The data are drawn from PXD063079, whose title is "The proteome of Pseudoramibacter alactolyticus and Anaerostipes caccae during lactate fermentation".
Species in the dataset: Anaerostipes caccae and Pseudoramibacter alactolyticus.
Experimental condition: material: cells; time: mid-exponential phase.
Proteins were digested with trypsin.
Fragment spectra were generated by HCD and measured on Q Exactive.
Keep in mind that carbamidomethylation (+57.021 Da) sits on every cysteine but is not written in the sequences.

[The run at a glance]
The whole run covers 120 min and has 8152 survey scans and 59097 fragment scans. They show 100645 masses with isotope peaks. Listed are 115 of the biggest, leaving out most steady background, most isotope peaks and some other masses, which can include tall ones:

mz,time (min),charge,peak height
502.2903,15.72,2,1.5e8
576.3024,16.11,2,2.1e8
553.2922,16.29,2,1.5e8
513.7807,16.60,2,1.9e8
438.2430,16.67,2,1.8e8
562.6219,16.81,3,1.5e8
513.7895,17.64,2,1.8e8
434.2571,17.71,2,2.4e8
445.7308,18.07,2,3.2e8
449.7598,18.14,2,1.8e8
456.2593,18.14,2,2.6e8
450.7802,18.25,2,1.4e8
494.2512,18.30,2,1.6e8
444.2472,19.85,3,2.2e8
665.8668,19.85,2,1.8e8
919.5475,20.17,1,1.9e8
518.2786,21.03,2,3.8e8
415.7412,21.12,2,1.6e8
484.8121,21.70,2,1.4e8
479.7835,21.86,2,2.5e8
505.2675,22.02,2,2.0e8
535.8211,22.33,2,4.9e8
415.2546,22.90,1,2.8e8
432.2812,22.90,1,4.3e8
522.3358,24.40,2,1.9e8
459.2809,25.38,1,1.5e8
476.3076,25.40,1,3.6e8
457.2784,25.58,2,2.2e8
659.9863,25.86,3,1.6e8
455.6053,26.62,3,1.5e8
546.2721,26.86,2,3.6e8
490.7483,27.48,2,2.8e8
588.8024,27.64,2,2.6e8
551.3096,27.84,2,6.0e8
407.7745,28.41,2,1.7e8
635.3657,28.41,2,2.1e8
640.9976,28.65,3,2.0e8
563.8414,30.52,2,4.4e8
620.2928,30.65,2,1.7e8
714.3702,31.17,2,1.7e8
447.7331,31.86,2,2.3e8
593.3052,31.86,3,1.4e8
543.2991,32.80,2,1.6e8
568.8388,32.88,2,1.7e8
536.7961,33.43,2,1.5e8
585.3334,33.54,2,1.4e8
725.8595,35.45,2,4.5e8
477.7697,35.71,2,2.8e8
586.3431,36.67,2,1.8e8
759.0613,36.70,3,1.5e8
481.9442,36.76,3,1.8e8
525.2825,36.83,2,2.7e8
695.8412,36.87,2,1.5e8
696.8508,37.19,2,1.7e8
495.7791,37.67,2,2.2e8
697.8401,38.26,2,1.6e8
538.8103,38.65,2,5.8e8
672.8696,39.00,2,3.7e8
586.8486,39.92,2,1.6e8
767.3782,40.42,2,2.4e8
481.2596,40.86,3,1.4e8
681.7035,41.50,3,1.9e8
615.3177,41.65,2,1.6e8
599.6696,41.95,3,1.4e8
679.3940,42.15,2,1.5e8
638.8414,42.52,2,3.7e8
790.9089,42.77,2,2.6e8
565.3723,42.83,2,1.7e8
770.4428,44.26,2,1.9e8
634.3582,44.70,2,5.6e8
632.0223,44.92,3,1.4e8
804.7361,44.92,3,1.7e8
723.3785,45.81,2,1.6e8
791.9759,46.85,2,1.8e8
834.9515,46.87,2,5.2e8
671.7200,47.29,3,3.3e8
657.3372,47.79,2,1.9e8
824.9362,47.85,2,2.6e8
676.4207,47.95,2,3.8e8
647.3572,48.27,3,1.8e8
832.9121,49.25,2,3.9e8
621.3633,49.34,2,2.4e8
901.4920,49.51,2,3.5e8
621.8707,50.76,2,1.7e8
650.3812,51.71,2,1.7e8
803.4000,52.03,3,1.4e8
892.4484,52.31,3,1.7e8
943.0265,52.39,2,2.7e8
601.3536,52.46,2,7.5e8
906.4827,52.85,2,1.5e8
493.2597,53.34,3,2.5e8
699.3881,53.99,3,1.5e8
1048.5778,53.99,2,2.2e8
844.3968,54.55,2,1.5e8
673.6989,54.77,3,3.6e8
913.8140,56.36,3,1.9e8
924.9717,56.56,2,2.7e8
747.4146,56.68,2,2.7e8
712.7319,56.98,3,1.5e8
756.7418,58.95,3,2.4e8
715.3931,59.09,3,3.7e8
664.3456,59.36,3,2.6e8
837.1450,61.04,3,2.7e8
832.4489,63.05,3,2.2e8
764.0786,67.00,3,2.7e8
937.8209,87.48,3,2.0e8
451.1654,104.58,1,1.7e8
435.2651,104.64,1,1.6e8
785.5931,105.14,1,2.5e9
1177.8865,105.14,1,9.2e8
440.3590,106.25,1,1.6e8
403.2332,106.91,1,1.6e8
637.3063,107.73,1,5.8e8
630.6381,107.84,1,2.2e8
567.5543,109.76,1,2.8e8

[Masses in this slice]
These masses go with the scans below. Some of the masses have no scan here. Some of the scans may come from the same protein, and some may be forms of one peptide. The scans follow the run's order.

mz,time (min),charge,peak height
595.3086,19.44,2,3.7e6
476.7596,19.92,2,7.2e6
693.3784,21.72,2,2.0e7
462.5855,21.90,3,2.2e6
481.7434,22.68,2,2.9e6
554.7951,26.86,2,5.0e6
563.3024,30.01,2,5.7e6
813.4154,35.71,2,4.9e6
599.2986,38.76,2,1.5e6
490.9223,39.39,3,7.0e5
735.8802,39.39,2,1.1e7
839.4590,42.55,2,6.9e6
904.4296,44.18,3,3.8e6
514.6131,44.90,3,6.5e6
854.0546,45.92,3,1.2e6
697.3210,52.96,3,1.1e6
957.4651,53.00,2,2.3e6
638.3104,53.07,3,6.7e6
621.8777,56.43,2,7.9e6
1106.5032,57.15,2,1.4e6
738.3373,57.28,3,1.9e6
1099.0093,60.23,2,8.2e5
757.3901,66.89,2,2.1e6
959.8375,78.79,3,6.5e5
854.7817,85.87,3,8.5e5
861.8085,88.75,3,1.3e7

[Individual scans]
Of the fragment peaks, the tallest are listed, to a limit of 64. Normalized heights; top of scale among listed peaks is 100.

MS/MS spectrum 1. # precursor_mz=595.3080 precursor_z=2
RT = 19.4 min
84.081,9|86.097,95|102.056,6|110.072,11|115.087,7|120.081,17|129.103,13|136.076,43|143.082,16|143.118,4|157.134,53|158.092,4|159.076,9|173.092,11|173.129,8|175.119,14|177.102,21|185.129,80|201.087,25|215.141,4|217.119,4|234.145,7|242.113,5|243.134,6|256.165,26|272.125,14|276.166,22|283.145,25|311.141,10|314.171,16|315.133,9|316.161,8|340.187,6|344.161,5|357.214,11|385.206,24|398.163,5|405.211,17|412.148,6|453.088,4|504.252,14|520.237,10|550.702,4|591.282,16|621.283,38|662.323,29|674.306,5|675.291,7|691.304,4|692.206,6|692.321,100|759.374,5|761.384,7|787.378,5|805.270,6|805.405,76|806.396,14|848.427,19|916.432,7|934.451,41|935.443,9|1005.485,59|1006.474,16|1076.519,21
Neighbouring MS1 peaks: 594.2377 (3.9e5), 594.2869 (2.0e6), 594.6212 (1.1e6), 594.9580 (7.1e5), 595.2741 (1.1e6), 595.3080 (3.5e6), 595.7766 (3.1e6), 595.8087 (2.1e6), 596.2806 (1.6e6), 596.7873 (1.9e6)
Annotated peaks: 86.097: L/I immonium, 102.056: E immonium, 115.087: int. AA-CO, 143.082: int. AA, 157.134: a2, 158.092: y1-NH3, 173.092: int. AT, 175.119: y1, 185.129: b2, 201.087: int. AE, 215.141: int. EL-CO, 243.134: int. EL, 256.165: b3, 272.125: int. AAE, 276.166: y2, 311.141: y5++, 314.171: int. AEL, 357.214: a4, 385.206: b4, 405.211: y3, 520.237: y4, 621.283: y5, 674.306: y6-H2O, 675.291: y6-NH3, 692.321: y6, 805.405: y7, 916.432: y8-H2O, 934.451: y8, 1005.485: y9, 1076.519: y10
Putative peptide: LAAELATDETR (secure)
Protein: Leucine--tRNA ligase (leuS, B0MC69, Anaerostipes caccae)

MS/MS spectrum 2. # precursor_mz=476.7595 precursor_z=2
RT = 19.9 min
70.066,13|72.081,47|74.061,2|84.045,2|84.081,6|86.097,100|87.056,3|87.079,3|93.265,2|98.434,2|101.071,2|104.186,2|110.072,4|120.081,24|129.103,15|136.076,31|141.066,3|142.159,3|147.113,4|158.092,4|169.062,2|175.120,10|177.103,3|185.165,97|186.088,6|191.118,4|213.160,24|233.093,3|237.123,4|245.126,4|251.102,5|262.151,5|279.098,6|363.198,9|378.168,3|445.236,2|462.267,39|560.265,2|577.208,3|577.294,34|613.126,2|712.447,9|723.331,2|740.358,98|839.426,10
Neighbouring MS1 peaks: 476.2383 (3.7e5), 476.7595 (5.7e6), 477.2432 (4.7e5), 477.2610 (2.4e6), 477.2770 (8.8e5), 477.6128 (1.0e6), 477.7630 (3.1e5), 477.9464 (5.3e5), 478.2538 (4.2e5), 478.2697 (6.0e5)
Annotated peaks: 72.081: V immonium, 74.061: T immonium, 86.097: L/I immonium, 136.076: Y immonium, 158.092: y1-NH3, 175.120: y1, 185.165: a2, 213.160: b2, 245.126: y2-NH3, 251.102: int. YD-CO, 262.151: y2, 279.098: int. YD, 363.198: y3, 378.168: int. VYD, 445.236: y4-NH3, 462.267: y4, 560.265: y5-NH3, 577.294: y5, 723.331: y6-NH3, 740.358: y6, 839.426: y7
Putative peptide: LVYDVTSR (secure)
Protein: Leucine--tRNA ligase (leuS, B0MC69, Anaerostipes caccae)

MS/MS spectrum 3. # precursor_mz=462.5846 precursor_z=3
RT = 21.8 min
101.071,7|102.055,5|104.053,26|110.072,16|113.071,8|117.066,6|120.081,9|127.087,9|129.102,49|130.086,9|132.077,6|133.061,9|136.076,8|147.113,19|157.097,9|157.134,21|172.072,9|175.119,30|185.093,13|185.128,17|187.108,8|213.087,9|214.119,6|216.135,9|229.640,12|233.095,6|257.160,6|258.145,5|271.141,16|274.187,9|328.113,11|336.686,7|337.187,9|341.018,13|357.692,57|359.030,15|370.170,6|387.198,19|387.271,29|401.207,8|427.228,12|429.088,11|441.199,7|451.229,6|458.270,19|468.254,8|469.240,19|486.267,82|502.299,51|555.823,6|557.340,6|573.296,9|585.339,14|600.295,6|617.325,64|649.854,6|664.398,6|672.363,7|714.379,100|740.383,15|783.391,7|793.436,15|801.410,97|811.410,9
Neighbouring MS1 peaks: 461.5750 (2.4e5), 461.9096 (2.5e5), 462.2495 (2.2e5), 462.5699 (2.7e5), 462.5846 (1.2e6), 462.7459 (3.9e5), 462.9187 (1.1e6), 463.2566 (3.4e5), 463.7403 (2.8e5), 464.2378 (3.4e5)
Annotated peaks: 157.097: int. SP-CO, 172.072: int. GN, 175.119: y1, 185.093: int. SP, 187.108: int. VS, 213.087: int. PD, 214.119: int. NV, 216.135: b2, 257.160: y2-NH3, 271.141: int. GNV, 274.187: y2, 328.113: int. PDD, 336.686: b7++, 357.692: y6++, 370.170: b4-NH3, 387.198: b4, 387.271: y3, 401.207: y7++, 441.199: int. PDDL, 458.270: a5, 468.254: b5-H2O, 469.240: b5-NH3, 486.267: b5, 502.299: y4, 557.340: a6, 585.339: b6, 600.295: y5-NH3, 617.325: y5, 649.854: y12++, 672.363: b7, 714.379: y6, 783.391: y7-H2O, 801.410: y7
Putative peptide: SKGNVVSPDDLVR (secure)
Protein: Leucine--tRNA ligase (leuS, B0MC69, Anaerostipes caccae)

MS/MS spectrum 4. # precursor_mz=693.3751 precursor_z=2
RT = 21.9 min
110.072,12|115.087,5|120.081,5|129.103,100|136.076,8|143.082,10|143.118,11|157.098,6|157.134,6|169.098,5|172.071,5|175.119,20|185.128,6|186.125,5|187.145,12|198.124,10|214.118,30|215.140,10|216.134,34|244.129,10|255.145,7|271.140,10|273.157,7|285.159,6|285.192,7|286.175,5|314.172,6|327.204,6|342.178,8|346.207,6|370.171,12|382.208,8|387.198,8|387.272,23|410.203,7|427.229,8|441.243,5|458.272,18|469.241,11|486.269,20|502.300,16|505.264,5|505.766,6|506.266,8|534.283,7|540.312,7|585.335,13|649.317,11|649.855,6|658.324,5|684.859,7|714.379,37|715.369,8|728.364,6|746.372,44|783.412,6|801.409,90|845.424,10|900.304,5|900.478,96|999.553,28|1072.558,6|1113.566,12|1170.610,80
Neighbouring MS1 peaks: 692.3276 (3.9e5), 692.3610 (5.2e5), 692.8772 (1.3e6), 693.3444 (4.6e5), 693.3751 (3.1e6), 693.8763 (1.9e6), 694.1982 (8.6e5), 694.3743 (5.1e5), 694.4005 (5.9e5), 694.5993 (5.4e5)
Same neutral mass as scan 3, in a different charge state and at about the same time. Recurring here: scan 3's b5, b6, y1, y3, y4, y6, y7 and y12++.
Annotated peaks: 172.071: int. GN, 175.119: y1, 186.125: int. KG, 198.124: b2-H2O, 214.118: int. NV, 216.134: b2, 255.145: b3-H2O, 271.140: int. GNV, 273.157: b3, 286.175: int. VVS, 370.171: b4-NH3, 387.198: b4, 387.272: y3, 458.272: a5, 469.241: b5-NH3, 486.269: b5, 502.300: y4, 585.335: b6, 649.855: y12++, 684.859: p-NH3++, 714.379: y6, 801.409: y7, 900.478: y8, 999.553: y9, 1170.610: y11
Putative peptide: SKGNVVSPDDLVR (secure)
Protein: Leucine--tRNA ligase (leuS, B0MC69, Anaerostipes caccae)

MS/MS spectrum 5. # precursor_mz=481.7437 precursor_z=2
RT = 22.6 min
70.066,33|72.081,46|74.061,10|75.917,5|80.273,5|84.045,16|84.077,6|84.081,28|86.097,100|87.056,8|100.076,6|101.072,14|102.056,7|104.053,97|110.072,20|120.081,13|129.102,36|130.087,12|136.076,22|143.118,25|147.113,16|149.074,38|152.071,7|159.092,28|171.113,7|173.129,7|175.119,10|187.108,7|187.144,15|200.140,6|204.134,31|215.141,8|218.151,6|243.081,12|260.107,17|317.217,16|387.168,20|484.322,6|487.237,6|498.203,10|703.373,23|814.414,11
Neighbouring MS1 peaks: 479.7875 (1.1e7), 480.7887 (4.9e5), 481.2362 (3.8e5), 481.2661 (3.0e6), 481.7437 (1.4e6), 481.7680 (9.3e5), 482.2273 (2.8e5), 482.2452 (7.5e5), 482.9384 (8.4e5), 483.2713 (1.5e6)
Annotated peaks: 84.045: E-H2O immonium, 84.081: K-NH3 immonium, 86.097: L/I immonium, 101.072: Q immonium, 102.056: E immonium, 104.053: M immonium, 129.102: y1-H2O, 130.087: y1-NH3, 143.118: int. IG-CO, 147.113: y1, 159.092: W immonium, 171.113: int. IG, 187.108: y2-NH3, 204.134: y2, 243.081: b2-NH3, 260.107: b2, 317.217: y3, 387.168: int. AEW, 703.373: y6, 814.414: y7-NH3
Putative peptide: MQAEWIGK (probable)
Protein: Leucine--tRNA ligase (leuS, B0MC69, Anaerostipes caccae)

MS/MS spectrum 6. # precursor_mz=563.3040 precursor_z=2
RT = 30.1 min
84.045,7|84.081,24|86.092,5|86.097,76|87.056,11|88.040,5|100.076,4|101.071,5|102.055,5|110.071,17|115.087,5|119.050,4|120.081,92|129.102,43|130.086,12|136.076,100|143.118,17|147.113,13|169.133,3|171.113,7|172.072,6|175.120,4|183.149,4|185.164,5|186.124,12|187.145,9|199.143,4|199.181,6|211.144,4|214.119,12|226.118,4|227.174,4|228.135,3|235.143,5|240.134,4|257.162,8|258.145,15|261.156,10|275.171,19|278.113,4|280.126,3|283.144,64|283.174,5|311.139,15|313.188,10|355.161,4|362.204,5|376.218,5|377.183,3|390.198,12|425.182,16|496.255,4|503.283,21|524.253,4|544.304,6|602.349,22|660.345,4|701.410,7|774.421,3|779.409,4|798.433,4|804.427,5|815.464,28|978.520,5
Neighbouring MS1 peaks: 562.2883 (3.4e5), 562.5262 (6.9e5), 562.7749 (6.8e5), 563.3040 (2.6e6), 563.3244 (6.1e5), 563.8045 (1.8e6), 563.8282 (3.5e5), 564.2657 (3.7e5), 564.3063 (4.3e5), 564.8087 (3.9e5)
Annotated peaks: 84.045: Q-NH3 immonium, 84.081: K-NH3 immonium, 86.097: L/I immonium, 87.056: N immonium, 88.040: D immonium, 101.071: Q immonium, 120.081: F immonium, 129.102: y1-H2O, 130.086: y1-NH3, 136.076: Y immonium, 147.113: y1, 186.124: int. NV-CO, 199.143: int. VV, 214.119: int. NV, 257.162: y2-H2O, 258.145: y2-NH3, 275.171: y2, 278.113: int. YN, 283.144: a2, 311.139: b2, 313.188: int. NVV, 377.183: int. YNV, 390.198: y3, 425.182: b3, 496.255: a4, 503.283: y4, 524.253: b4, 602.349: y5, 798.433: y7-NH3, 815.464: y7, 978.520: y8
Putative peptide: FYNVVLDQK (secure)
Protein: Leucine--tRNA ligase (leuS, B0MC69, Anaerostipes caccae)

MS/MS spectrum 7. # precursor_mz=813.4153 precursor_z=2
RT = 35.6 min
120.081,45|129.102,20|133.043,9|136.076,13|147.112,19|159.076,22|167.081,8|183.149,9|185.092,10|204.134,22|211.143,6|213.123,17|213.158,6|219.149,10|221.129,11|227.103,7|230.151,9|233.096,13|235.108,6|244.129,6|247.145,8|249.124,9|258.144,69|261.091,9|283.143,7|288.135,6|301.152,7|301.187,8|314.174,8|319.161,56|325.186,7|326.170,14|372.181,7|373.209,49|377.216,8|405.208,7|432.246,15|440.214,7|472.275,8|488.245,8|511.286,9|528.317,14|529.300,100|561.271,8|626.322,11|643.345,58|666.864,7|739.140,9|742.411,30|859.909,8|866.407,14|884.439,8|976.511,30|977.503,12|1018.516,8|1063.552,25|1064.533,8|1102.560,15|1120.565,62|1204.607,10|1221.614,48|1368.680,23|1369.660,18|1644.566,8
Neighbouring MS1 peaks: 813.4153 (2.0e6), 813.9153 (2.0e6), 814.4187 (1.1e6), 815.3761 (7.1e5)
Annotated peaks: 120.081: F immonium, 129.102: y1-H2O, 136.076: Y immonium, 147.112: y1, 159.076: b2, 183.149: int. PI-CO, 204.134: y2, 211.143: int. PI, 219.149: int. VF-CO, 221.129: int. FT-CO, 230.151: a3, 235.108: int. YA, 247.145: int. VF, 249.124: int. FT, 258.144: b3, 301.152: y3-H2O, 319.161: y3, 325.186: int. NPI, 326.170: int. PIN(deam), 377.216: a4, 405.208: b4, 432.246: y4, 440.214: int. NPIN(deam), 488.245: b5-H2O, 529.300: y5, 626.322: y6-NH3, 643.345: y6, 742.411: y7, 866.407: b9-H2O, 976.511: y9, 1063.552: y10, 1102.560: y11-H2O, 1120.565: y11, 1221.614: y12, 1368.680: y13
Putative peptide: TGVFTGSYAVNPIN(deam)GK (secure)
Protein: Leucine--tRNA ligase (leuS, B0MC69, Anaerostipes caccae)

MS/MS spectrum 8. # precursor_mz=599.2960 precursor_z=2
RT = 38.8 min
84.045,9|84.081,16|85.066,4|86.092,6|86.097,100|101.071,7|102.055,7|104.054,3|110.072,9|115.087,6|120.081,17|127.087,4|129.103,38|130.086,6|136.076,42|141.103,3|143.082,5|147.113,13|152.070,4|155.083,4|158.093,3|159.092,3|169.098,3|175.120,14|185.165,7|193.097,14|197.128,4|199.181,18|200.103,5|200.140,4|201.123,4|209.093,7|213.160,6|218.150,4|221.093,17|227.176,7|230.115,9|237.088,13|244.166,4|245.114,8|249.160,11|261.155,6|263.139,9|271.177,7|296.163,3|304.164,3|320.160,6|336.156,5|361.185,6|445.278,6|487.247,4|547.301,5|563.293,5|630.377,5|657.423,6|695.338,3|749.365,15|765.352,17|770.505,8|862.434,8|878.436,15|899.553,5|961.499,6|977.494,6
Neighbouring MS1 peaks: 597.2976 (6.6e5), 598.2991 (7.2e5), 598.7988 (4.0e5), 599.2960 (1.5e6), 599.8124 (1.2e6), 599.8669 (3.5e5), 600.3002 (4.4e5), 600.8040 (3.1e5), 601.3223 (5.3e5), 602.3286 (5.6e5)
Annotated peaks: 86.097: L/I immonium, 136.076: Y immonium, 158.093: y1-NH3, 159.092: W immonium, 175.120: y1, 193.097: a2, 221.093: b2, 320.160: b3, 563.293: y4, 765.352: y6, 878.436: y7
Putative peptide: GYVISDVW(ox)SR (outside chance)
Protein: Leucine--tRNA ligase (leuS, B0MC69, Anaerostipes caccae), if the peptide is right

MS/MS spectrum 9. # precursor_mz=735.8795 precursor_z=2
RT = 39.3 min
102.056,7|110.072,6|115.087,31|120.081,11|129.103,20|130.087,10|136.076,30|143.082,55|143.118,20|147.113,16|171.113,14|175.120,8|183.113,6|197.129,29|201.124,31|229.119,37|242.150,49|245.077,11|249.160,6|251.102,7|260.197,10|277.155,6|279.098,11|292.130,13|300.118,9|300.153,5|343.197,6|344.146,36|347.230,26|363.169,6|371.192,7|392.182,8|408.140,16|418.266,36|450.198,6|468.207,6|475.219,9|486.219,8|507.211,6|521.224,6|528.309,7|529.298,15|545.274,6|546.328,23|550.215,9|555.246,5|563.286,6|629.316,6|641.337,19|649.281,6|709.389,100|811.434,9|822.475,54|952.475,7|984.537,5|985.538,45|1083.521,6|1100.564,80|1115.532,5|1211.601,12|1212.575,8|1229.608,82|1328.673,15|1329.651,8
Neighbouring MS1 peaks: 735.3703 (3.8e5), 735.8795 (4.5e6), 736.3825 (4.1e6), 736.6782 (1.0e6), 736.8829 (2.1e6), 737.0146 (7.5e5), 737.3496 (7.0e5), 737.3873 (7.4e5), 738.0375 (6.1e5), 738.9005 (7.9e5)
Annotated peaks: 102.056: E immonium, 115.087: a2, 129.103: y1-H2O, 130.087: y1-NH3, 136.076: Y immonium, 143.082: b2, 143.118: int. AV-CO, 147.113: y1, 171.113: int. AV, 183.113: int. SL-H2O, 201.124: int. SL, 229.119: int. VE, 242.150: b3, 245.077: int. ED, 249.160: int. YI-CO, 251.102: int. DY-CO, 260.197: y2, 277.155: int. YI, 279.098: int. DY, 292.130: int. YQ, 343.197: a4, 344.146: int. VED, 347.230: y3, 363.169: int. YQA, 371.192: b4, 392.182: int. DYI, 408.140: int. EDY, 418.266: y4, 450.198: int. YQAS, 468.207: b5-H2O, 486.219: b5, 507.211: int. VEDY, 521.224: int. EDYI, 529.298: y5-NH3, 546.328: y5, 555.246: int. DYIY, 649.281: b6, 709.389: y6, 822.475: y7, 985.538: y8, 1100.564: y9, 1211.601: y10-H2O, 1212.575: y10-NH3, 1229.608: y10, 1328.673: y11
Putative peptide: AAVEDYIYQASLK (secure)
Protein: Leucine--tRNA ligase (leuS, B0MC69, Anaerostipes caccae)

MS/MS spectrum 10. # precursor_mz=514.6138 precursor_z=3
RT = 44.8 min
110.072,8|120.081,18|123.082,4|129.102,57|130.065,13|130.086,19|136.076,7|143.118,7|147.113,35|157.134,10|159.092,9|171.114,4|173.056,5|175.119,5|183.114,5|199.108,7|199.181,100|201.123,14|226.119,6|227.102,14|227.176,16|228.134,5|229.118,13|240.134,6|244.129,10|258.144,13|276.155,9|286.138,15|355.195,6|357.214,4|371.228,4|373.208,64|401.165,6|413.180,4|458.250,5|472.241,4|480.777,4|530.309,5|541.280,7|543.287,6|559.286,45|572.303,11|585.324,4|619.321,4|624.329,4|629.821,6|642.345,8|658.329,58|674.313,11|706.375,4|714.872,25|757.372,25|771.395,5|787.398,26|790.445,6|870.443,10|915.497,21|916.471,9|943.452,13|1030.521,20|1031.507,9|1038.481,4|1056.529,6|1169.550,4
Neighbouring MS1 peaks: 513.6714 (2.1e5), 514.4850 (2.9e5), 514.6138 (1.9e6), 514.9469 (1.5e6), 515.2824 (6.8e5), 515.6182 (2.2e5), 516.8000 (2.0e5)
Annotated peaks: 129.102: y1-H2O, 130.086: y1-NH3, 143.118: int. LG-CO, 147.113: y1, 159.092: W immonium, 171.114: int. LG, 173.056: int. GD, 199.108: int. PE-CO, 199.181: a2, 201.123: int. DL-CO, 227.102: int. PE, 227.176: b2, 229.118: int. DL, 244.129: int. DK, 258.144: y2-H2O, 276.155: y2, 286.138: int. LGD, 355.195: y3-H2O, 357.214: int. LDK, 373.208: y3, 401.165: int. GDLD, 413.180: int. WPE, 458.250: y7++, 472.241: int. DLDK, 541.280: y4-H2O, 559.286: y4, 572.303: y9++, 629.821: y10++, 658.329: y11++, 674.313: y5, 714.872: y12++, 787.398: y6, 915.497: y7, 1030.521: y8
Putative peptide: LLGDLDKLDWPEK (secure)
Protein: Leucine--tRNA ligase (leuS, B0MC69, Anaerostipes caccae)

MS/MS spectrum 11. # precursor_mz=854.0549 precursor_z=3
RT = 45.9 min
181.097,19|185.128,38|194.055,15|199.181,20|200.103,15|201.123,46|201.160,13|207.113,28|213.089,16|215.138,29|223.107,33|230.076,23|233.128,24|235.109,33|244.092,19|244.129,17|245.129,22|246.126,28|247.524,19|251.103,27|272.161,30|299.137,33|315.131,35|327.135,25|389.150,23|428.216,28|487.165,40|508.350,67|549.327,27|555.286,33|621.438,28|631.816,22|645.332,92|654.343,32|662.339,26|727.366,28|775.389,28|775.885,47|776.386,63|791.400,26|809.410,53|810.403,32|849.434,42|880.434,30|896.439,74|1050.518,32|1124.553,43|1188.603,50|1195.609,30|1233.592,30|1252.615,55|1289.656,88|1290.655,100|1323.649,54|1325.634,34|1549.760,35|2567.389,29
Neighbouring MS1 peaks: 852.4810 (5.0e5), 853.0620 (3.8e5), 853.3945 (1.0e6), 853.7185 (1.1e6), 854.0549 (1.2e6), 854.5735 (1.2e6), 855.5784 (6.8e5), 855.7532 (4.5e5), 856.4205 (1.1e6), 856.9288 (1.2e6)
Annotated peaks: 299.137: a2, 327.135: b2, 389.150: int. CLD, 487.165: b3, 555.286: y4, 645.332: y12++, 654.343: y5, 775.389: y14++, 775.885: y14++ iso1, 776.386: y14++ iso2, 791.400: y6, 1289.656: y12, 1290.655: y12 iso1, 1549.760: y14
Putative peptide: YYCLDM(ox)FPYPSGSGLHVGHWR as its M+2 isotope (probable)
Protein: Leucine--tRNA ligase (leuS, B0MC69, Anaerostipes caccae)

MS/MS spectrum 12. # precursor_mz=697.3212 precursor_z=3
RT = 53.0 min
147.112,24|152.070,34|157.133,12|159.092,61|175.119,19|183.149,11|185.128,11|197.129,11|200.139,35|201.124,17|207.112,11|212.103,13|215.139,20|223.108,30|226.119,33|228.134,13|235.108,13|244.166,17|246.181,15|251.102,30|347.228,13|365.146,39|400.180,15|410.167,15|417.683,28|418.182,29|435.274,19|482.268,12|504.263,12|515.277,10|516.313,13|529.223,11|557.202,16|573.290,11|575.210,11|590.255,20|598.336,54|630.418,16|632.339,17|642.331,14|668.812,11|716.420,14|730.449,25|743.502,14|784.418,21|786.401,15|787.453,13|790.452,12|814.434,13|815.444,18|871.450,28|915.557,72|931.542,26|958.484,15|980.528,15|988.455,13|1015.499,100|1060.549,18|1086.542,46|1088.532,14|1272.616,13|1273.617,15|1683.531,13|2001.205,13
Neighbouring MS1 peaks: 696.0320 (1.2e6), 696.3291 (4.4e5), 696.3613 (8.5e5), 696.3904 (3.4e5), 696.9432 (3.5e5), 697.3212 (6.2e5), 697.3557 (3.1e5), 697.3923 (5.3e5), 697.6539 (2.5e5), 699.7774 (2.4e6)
Annotated peaks: 159.092: W immonium, 175.119: y1, 435.274: y3, 575.210: b5-H2O, 598.336: y4, 784.418: y5, 871.450: y6, 958.484: y7, 1015.499: y8, 1086.542: y9, 1272.616: y10, 1273.617: y10 iso1
Putative peptide: ETNTM(ox)PQWAGSSWYFLR (secure)
Protein: Leucine--tRNA ligase (leuS, B0MC69, Anaerostipes caccae)

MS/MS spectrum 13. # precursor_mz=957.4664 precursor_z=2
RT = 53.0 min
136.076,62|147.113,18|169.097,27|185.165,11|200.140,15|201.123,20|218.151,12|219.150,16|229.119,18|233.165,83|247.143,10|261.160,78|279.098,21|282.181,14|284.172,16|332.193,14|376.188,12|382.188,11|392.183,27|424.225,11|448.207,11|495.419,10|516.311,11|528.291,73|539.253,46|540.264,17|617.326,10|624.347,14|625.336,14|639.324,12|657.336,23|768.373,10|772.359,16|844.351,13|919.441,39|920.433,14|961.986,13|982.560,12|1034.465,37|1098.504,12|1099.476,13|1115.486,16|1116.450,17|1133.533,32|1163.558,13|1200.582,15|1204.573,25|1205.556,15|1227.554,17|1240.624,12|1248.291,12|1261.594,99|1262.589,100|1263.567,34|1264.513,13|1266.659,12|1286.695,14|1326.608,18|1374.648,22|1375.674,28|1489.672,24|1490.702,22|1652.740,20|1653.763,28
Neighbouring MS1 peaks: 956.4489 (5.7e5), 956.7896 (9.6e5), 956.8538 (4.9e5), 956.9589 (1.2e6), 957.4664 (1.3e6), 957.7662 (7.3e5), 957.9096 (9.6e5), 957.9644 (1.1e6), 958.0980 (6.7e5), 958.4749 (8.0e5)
Annotated peaks: 136.076: Y immonium, 147.113: y1, 201.123: int. DI-CO, 229.119: int. DI, 233.165: a2, 261.160: b2, 279.098: int. YD, 284.172: y2, 382.188: int. PFH, 392.183: int. LYD, 424.225: b3, 528.291: y4, 539.253: b4, 639.324: y5-H2O, 657.336: y5, 772.359: y6, 919.441: y7, 1034.465: y8, 1133.533: y9, 1204.573: y10, 1261.594: y11, 1262.589: y11 iso1, 1374.648: y12, 1489.672: y13, 1652.740: y14
Putative peptide: FLYDIGAVDFDEPFHK as its M+1 isotope (secure)
Protein: Leucine--tRNA ligase (leuS, B0MC69, Anaerostipes caccae)

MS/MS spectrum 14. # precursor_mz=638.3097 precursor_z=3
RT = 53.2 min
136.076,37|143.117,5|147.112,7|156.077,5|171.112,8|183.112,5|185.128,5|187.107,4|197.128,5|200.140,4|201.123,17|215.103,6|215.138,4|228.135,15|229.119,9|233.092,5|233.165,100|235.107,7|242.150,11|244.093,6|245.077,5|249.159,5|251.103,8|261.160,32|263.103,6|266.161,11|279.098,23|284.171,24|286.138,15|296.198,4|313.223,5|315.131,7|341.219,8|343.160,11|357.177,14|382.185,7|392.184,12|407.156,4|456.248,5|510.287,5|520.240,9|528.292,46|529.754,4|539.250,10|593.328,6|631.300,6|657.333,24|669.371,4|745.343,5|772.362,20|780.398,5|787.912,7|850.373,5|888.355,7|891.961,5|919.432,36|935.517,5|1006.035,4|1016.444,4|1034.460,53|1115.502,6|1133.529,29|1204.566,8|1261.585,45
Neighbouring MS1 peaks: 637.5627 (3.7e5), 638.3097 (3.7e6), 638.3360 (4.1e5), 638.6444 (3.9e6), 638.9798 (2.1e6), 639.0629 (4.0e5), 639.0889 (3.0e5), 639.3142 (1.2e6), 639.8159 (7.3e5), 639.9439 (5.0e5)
Annotated peaks: 136.076: Y immonium, 143.117: int. IG-CO, 147.112: y1, 171.112: int. IG, 187.107: int. VD-CO, 201.123: int. DI-CO, 215.103: int. VD, 228.135: int. GAV, 229.119: int. DI, 233.165: a2, 235.107: int. DF-CO, 242.150: int. IGA, 245.077: int. DE, 251.103: int. YD-CO, 261.160: b2, 263.103: int. DF, 266.161: y2-H2O, 279.098: int. YD, 284.171: y2, 286.138: int. DIG, 341.219: int. IGAV, 343.160: int. GAVD, 357.177: int. DIGA, 382.185: int. PFH, 392.184: int. LYD, 528.292: y4, 539.250: b4, 631.300: y11++, 657.333: y5, 772.362: y6, 780.398: b7, 919.432: y7, 1016.444: y8-H2O, 1034.460: y8, 1133.529: y9, 1204.566: y10, 1261.585: y11
Putative peptide: FLYDIGAVDFDEPFHK (secure)
Protein: Leucine--tRNA ligase (leuS, B0MC69, Anaerostipes caccae)

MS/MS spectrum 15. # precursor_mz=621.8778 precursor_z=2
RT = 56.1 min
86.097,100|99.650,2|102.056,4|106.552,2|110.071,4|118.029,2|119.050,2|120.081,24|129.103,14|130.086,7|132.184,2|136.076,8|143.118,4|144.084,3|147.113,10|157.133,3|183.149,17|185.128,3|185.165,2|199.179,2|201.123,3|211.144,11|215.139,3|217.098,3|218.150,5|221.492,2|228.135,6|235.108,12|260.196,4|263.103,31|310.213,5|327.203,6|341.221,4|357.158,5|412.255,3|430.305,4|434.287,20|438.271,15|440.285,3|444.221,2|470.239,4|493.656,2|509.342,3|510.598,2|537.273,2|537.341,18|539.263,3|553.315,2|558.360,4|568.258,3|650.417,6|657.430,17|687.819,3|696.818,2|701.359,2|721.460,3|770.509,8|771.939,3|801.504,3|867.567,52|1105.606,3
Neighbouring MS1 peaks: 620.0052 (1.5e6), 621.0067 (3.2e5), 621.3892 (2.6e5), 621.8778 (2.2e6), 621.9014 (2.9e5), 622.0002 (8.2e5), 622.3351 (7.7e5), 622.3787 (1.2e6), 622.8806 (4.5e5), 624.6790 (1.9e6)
Annotated peaks: 86.097: L/I immonium, 120.081: F immonium, 129.103: y1-H2O, 130.086: y1-NH3, 147.113: y1, 157.133: int. IA-CO, 183.149: int. IP-CO, 185.128: int. IA, 201.123: y2-NH3, 211.144: int. IP, 218.150: y2, 228.135: int. VQ, 235.108: a2, 263.103: b2, 310.213: int. PIV, 327.203: int. VQV, 341.221: int. IVQ, 412.255: int. QVIA, 430.305: y4, 434.287: y8++, 438.271: int. PIVQ, 440.285: int. IVQV, 537.341: int. PIVQV, 558.360: y5, 657.430: y6, 770.509: y7, 867.567: y8
Putative peptide: FDIPIVQVIAK (secure)
Protein: Leucine--tRNA ligase (leuS, B0MC69, Anaerostipes caccae)

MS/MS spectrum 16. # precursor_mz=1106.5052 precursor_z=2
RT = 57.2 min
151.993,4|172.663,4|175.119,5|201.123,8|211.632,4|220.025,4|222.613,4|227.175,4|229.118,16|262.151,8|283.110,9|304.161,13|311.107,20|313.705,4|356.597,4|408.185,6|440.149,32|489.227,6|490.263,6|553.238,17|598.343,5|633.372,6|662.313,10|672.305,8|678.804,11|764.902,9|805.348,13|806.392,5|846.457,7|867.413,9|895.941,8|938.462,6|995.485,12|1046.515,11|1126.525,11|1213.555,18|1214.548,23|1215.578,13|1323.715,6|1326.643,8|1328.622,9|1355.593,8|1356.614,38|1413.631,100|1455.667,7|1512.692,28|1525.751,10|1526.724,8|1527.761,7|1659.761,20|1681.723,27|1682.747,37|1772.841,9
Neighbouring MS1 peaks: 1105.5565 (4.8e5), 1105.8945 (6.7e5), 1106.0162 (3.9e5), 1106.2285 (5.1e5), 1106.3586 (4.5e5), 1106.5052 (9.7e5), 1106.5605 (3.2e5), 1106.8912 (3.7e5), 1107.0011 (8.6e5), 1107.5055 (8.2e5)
Annotated peaks: 175.119: y1, 201.123: int. LD-CO, 229.118: int. LD, 283.110: a2, 304.161: y2, 311.107: b2, 440.149: b3, 553.238: b4, 678.804: y11++, 805.348: y6, 1356.614: y11, 1413.631: y12, 1512.692: y13, 1659.761: y14, 1772.841: y15
Putative peptide: M(ox)YELFVGPPELDAEWDER (secure)
Protein: Leucine--tRNA ligase (leuS, B0MC69, Anaerostipes caccae)

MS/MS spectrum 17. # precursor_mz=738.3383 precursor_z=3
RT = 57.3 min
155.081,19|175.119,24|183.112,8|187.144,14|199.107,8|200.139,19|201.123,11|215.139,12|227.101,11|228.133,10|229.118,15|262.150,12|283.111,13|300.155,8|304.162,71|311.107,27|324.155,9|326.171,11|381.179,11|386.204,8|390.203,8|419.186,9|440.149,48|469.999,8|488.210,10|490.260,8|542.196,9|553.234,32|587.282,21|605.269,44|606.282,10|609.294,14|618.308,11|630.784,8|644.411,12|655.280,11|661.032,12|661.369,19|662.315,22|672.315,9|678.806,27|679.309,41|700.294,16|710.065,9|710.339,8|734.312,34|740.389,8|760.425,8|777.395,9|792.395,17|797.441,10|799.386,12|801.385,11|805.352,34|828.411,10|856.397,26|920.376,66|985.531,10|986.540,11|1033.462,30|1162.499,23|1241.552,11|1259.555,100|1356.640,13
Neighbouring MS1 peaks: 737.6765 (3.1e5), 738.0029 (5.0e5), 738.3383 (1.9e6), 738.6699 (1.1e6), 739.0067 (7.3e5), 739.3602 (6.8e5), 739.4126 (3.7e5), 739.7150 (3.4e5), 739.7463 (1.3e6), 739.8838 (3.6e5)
Annotated peaks: 155.081: int. GP, 175.119: y1, 199.107: int. PE-CO, 201.123: int. LD-CO, 227.101: int. PE, 229.118: int. LD, 283.111: a2, 300.155: int. LDA, 304.162: y2, 311.107: b2, 324.155: int. PPE, 381.179: int. GPPE, 390.203: int. ELF, 419.186: y3, 440.149: b3, 553.234: b4, 605.269: y4, 678.806: y11++, 679.309: y11++ iso1, 700.294: b5, 734.312: y5, 792.395: b7-CH4SO, 805.352: y6, 856.397: b7, 920.376: y7, 1033.462: y8, 1162.499: y9, 1241.552: y10-H2O, 1259.555: y10
Putative peptide: M(ox)YELFVGPPELDAEWDER as its M+1 isotope (secure)
Protein: Leucine--tRNA ligase (leuS, B0MC69, Anaerostipes caccae)

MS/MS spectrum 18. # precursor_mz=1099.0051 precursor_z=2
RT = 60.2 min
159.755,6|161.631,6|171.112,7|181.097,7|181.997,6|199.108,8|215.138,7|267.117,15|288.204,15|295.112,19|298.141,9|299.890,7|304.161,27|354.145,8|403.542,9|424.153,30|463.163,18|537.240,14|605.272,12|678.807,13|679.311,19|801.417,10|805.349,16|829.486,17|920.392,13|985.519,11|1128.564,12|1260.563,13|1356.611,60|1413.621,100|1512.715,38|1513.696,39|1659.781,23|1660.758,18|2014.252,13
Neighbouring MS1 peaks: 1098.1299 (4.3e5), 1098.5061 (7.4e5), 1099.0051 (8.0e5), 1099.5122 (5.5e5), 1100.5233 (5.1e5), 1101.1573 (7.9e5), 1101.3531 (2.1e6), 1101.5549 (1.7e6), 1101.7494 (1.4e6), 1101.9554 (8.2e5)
Annotated peaks: 267.117: a2, 295.112: b2, 304.161: y2, 424.153: b3, 537.240: b4, 605.272: y4, 678.807: y11++, 679.311: y11++ iso1, 805.349: y6, 920.392: y7, 1356.611: y11, 1413.621: y12, 1512.715: y13, 1659.781: y14
Putative peptide: MYELFVGPPELDAEWDER as its M+1 isotope (secure)
Protein: Leucine--tRNA ligase (leuS, B0MC69, Anaerostipes caccae)

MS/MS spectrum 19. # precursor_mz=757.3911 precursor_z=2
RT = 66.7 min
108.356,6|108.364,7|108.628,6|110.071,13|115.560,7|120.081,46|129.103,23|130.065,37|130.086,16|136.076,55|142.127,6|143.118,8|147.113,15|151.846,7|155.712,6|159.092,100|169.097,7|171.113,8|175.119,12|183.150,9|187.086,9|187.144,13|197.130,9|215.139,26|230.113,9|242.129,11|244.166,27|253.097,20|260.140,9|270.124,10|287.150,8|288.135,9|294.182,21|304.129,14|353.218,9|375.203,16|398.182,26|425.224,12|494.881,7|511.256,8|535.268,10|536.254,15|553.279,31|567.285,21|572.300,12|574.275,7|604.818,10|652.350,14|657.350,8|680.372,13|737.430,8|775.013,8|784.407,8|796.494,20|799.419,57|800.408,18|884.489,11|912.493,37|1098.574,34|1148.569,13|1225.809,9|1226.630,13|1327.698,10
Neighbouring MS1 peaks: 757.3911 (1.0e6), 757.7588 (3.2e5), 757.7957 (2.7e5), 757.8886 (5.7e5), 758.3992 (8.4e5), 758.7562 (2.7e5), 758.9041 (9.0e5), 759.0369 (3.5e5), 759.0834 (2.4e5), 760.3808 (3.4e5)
Annotated peaks: 120.081: F immonium, 129.103: y1-H2O, 130.086: y1-NH3, 147.113: y1, 159.092: W immonium, 230.113: int. TQ, 260.140: a2, 270.124: b2-H2O, 288.135: b2, 294.182: y2, 375.203: int. FVQ, 398.182: b3-H2O, 425.224: y3, 535.268: y4-H2O, 536.254: y4-NH3, 553.279: y4, 652.350: y5, 799.419: y6, 912.493: y7, 1098.574: y8, 1226.630: y9, 1327.698: y10
Putative peptide: WTQWIFVQMFK (secure)
Protein: Leucine--tRNA ligase (leuS, B0MC69, Anaerostipes caccae)

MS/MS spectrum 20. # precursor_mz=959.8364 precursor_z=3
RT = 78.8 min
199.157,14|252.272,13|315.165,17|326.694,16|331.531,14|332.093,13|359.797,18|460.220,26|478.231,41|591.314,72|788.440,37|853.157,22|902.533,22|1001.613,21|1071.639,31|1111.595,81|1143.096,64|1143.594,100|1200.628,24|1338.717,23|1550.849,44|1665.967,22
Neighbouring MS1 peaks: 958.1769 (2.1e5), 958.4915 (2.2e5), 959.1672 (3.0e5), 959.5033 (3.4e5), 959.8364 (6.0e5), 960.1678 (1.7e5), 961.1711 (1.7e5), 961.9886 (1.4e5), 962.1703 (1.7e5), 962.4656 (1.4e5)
Annotated peaks: 315.165: b3, 460.220: b4-H2O, 478.231: b4, 591.314: b5, 788.440: y6, 1071.639: y9, 1143.096: y20++, 1143.594: y20++ iso1, 1550.849: y14
Putative peptide: ADKYLPVDM(ox)YIGGVEHAVLHLLYSR as its M+2 isotope (favoured); or ADKYLP(ox)VDMYIGGVEHAVLHLLYSR as its M+2 isotope (outside chance)
Protein: Leucine--tRNA ligase (leuS, B0MC69, Anaerostipes caccae)

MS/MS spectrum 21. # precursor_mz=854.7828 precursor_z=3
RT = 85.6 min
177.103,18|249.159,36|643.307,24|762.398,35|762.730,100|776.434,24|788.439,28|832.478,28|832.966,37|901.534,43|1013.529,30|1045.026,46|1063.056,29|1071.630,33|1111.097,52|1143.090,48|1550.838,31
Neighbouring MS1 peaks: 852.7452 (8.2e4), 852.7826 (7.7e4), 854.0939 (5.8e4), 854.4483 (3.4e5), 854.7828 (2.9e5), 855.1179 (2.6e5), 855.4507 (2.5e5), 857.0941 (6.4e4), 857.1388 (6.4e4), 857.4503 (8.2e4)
Annotated peaks: 249.159: a2, 762.398: y20+++, 762.730: y20+++ iso1, 788.439: y6, 832.478: y15++, 901.534: y7, 1045.026: y18++, 1071.630: y9, 1111.097: y20-CH4SO++, 1143.090: y20++, 1550.838: y14
Putative peptide: YLPVDM(ox)YIGGVEHAVLHLLYSR as its M+1 isotope (probable)
Protein: Leucine--tRNA ligase (leuS, B0MC69, Anaerostipes caccae)

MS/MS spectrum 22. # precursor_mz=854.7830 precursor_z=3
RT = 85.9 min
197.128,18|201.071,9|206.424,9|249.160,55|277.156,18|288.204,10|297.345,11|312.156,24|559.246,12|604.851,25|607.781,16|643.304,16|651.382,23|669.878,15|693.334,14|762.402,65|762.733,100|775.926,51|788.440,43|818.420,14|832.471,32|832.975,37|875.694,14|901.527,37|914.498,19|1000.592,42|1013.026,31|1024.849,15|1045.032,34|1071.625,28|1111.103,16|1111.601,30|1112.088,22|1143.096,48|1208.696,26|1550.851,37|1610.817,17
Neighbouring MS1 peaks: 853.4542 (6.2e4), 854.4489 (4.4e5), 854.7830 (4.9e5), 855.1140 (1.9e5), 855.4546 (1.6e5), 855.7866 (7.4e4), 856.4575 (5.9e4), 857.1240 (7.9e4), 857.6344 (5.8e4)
Annotated peaks: 197.128: int. PV, 249.160: a2, 277.156: b2, 312.156: int. PVD, 604.851: y10++, 651.382: y5, 762.402: y20+++, 762.733: y20+++ iso1, 775.926: y14++, 788.440: y6, 832.471: y15++, 832.975: y15++ iso1, 901.527: y7, 1000.592: y8, 1013.026: y18-CH4SO++, 1045.032: y18++, 1071.625: y9, 1143.096: y20++, 1208.696: y10, 1550.851: y14
Putative peptide: YLPVDM(ox)YIGGVEHAVLHLLYSR as its M+1 isotope (probable)
Protein: Leucine--tRNA ligase (leuS, B0MC69, Anaerostipes caccae)

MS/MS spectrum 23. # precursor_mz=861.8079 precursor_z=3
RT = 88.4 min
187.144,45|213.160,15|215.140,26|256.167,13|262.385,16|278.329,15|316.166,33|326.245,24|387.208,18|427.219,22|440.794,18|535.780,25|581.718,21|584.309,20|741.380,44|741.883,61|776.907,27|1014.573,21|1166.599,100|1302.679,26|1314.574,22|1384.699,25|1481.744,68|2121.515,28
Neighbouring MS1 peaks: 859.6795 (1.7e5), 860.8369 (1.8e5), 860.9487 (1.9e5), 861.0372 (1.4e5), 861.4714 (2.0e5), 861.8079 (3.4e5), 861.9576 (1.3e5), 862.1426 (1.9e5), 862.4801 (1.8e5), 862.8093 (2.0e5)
Annotated peaks: 187.144: a2, 213.160: int. IV, 215.140: b2, 316.166: int. APF, 326.245: int. IVL, 427.219: b4-H2O, 741.380: y12++, 741.883: y12++ iso1, 776.907: y13++, 1166.599: y9, 1384.699: y11, 1481.744: y12
Putative peptide: TLETFIVLLAPFAPHISEELWR as its M+1 isotope (uncertain)
Protein: Leucine--tRNA ligase (leuS, B0MC69, Anaerostipes caccae), if the peptide is right

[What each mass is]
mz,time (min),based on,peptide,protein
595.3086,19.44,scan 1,LAAELATDETR,leuS
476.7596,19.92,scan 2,LVYDVTSR,leuS
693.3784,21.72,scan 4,SKGNVVSPDDLVR,leuS
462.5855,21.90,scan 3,SKGNVVSPDDLVR,leuS
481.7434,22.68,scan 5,MQAEWIGK,leuS
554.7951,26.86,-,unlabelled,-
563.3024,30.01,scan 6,FYNVVLDQK,leuS
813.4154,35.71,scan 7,TGVFTGSYAVNPIN(deam)GK,leuS
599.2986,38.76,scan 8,GYVISDVW(ox)SR (only a guess),"leuS, if the peptide is right"
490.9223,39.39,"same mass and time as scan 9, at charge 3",AAVEDYIYQASLK,leuS
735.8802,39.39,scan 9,AAVEDYIYQASLK,leuS
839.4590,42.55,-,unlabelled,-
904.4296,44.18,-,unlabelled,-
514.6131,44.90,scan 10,LLGDLDKLDWPEK,leuS
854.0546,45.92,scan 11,YYCLDM(ox)FPYPSGSGLHVGHWR as its M+2 isotope,leuS
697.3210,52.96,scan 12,ETNTM(ox)PQWAGSSWYFLR,leuS
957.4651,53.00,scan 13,FLYDIGAVDFDEPFHK as its M+1 isotope,leuS
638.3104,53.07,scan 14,FLYDIGAVDFDEPFHK,leuS
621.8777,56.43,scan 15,FDIPIVQVIAK,leuS
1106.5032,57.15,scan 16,M(ox)YELFVGPPELDAEWDER,leuS
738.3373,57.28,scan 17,M(ox)YELFVGPPELDAEWDER as its M+1 isotope,leuS
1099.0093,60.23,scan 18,MYELFVGPPELDAEWDER as its M+1 isotope,leuS
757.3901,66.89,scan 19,WTQWIFVQMFK,leuS
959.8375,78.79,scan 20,ADKYLPVDM(ox)YIGGVEHAVLHLLYSR as its M+2 isotope (site uncertain),leuS
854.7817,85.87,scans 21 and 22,YLPVDM(ox)YIGGVEHAVLHLLYSR as its M+1 isotope,leuS
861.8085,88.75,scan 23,TLETFIVLLAPFAPHISEELWR as its M+1 isotope (uncertain),"leuS, if the peptide is right"

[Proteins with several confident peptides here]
- Scans 1, 2, 3, 4, 5, 6, 7, 9, 10, 11, 12, 13, 14, 15, 16, 17, 18, 19, 20, 21 and 22: 16 peptides of Leucine--tRNA ligase (leuS, B0MC69, Anaerostipes caccae). These scans cover residues 36-56, 137-147, 204-216, 220-227, 268-291, 303-318, 354-364, 493-509, 525-549, 554-569, 587-599, 608-625, 637-645 and 662-669 of its 806 residues. Scans 8 and 23 may belong here too.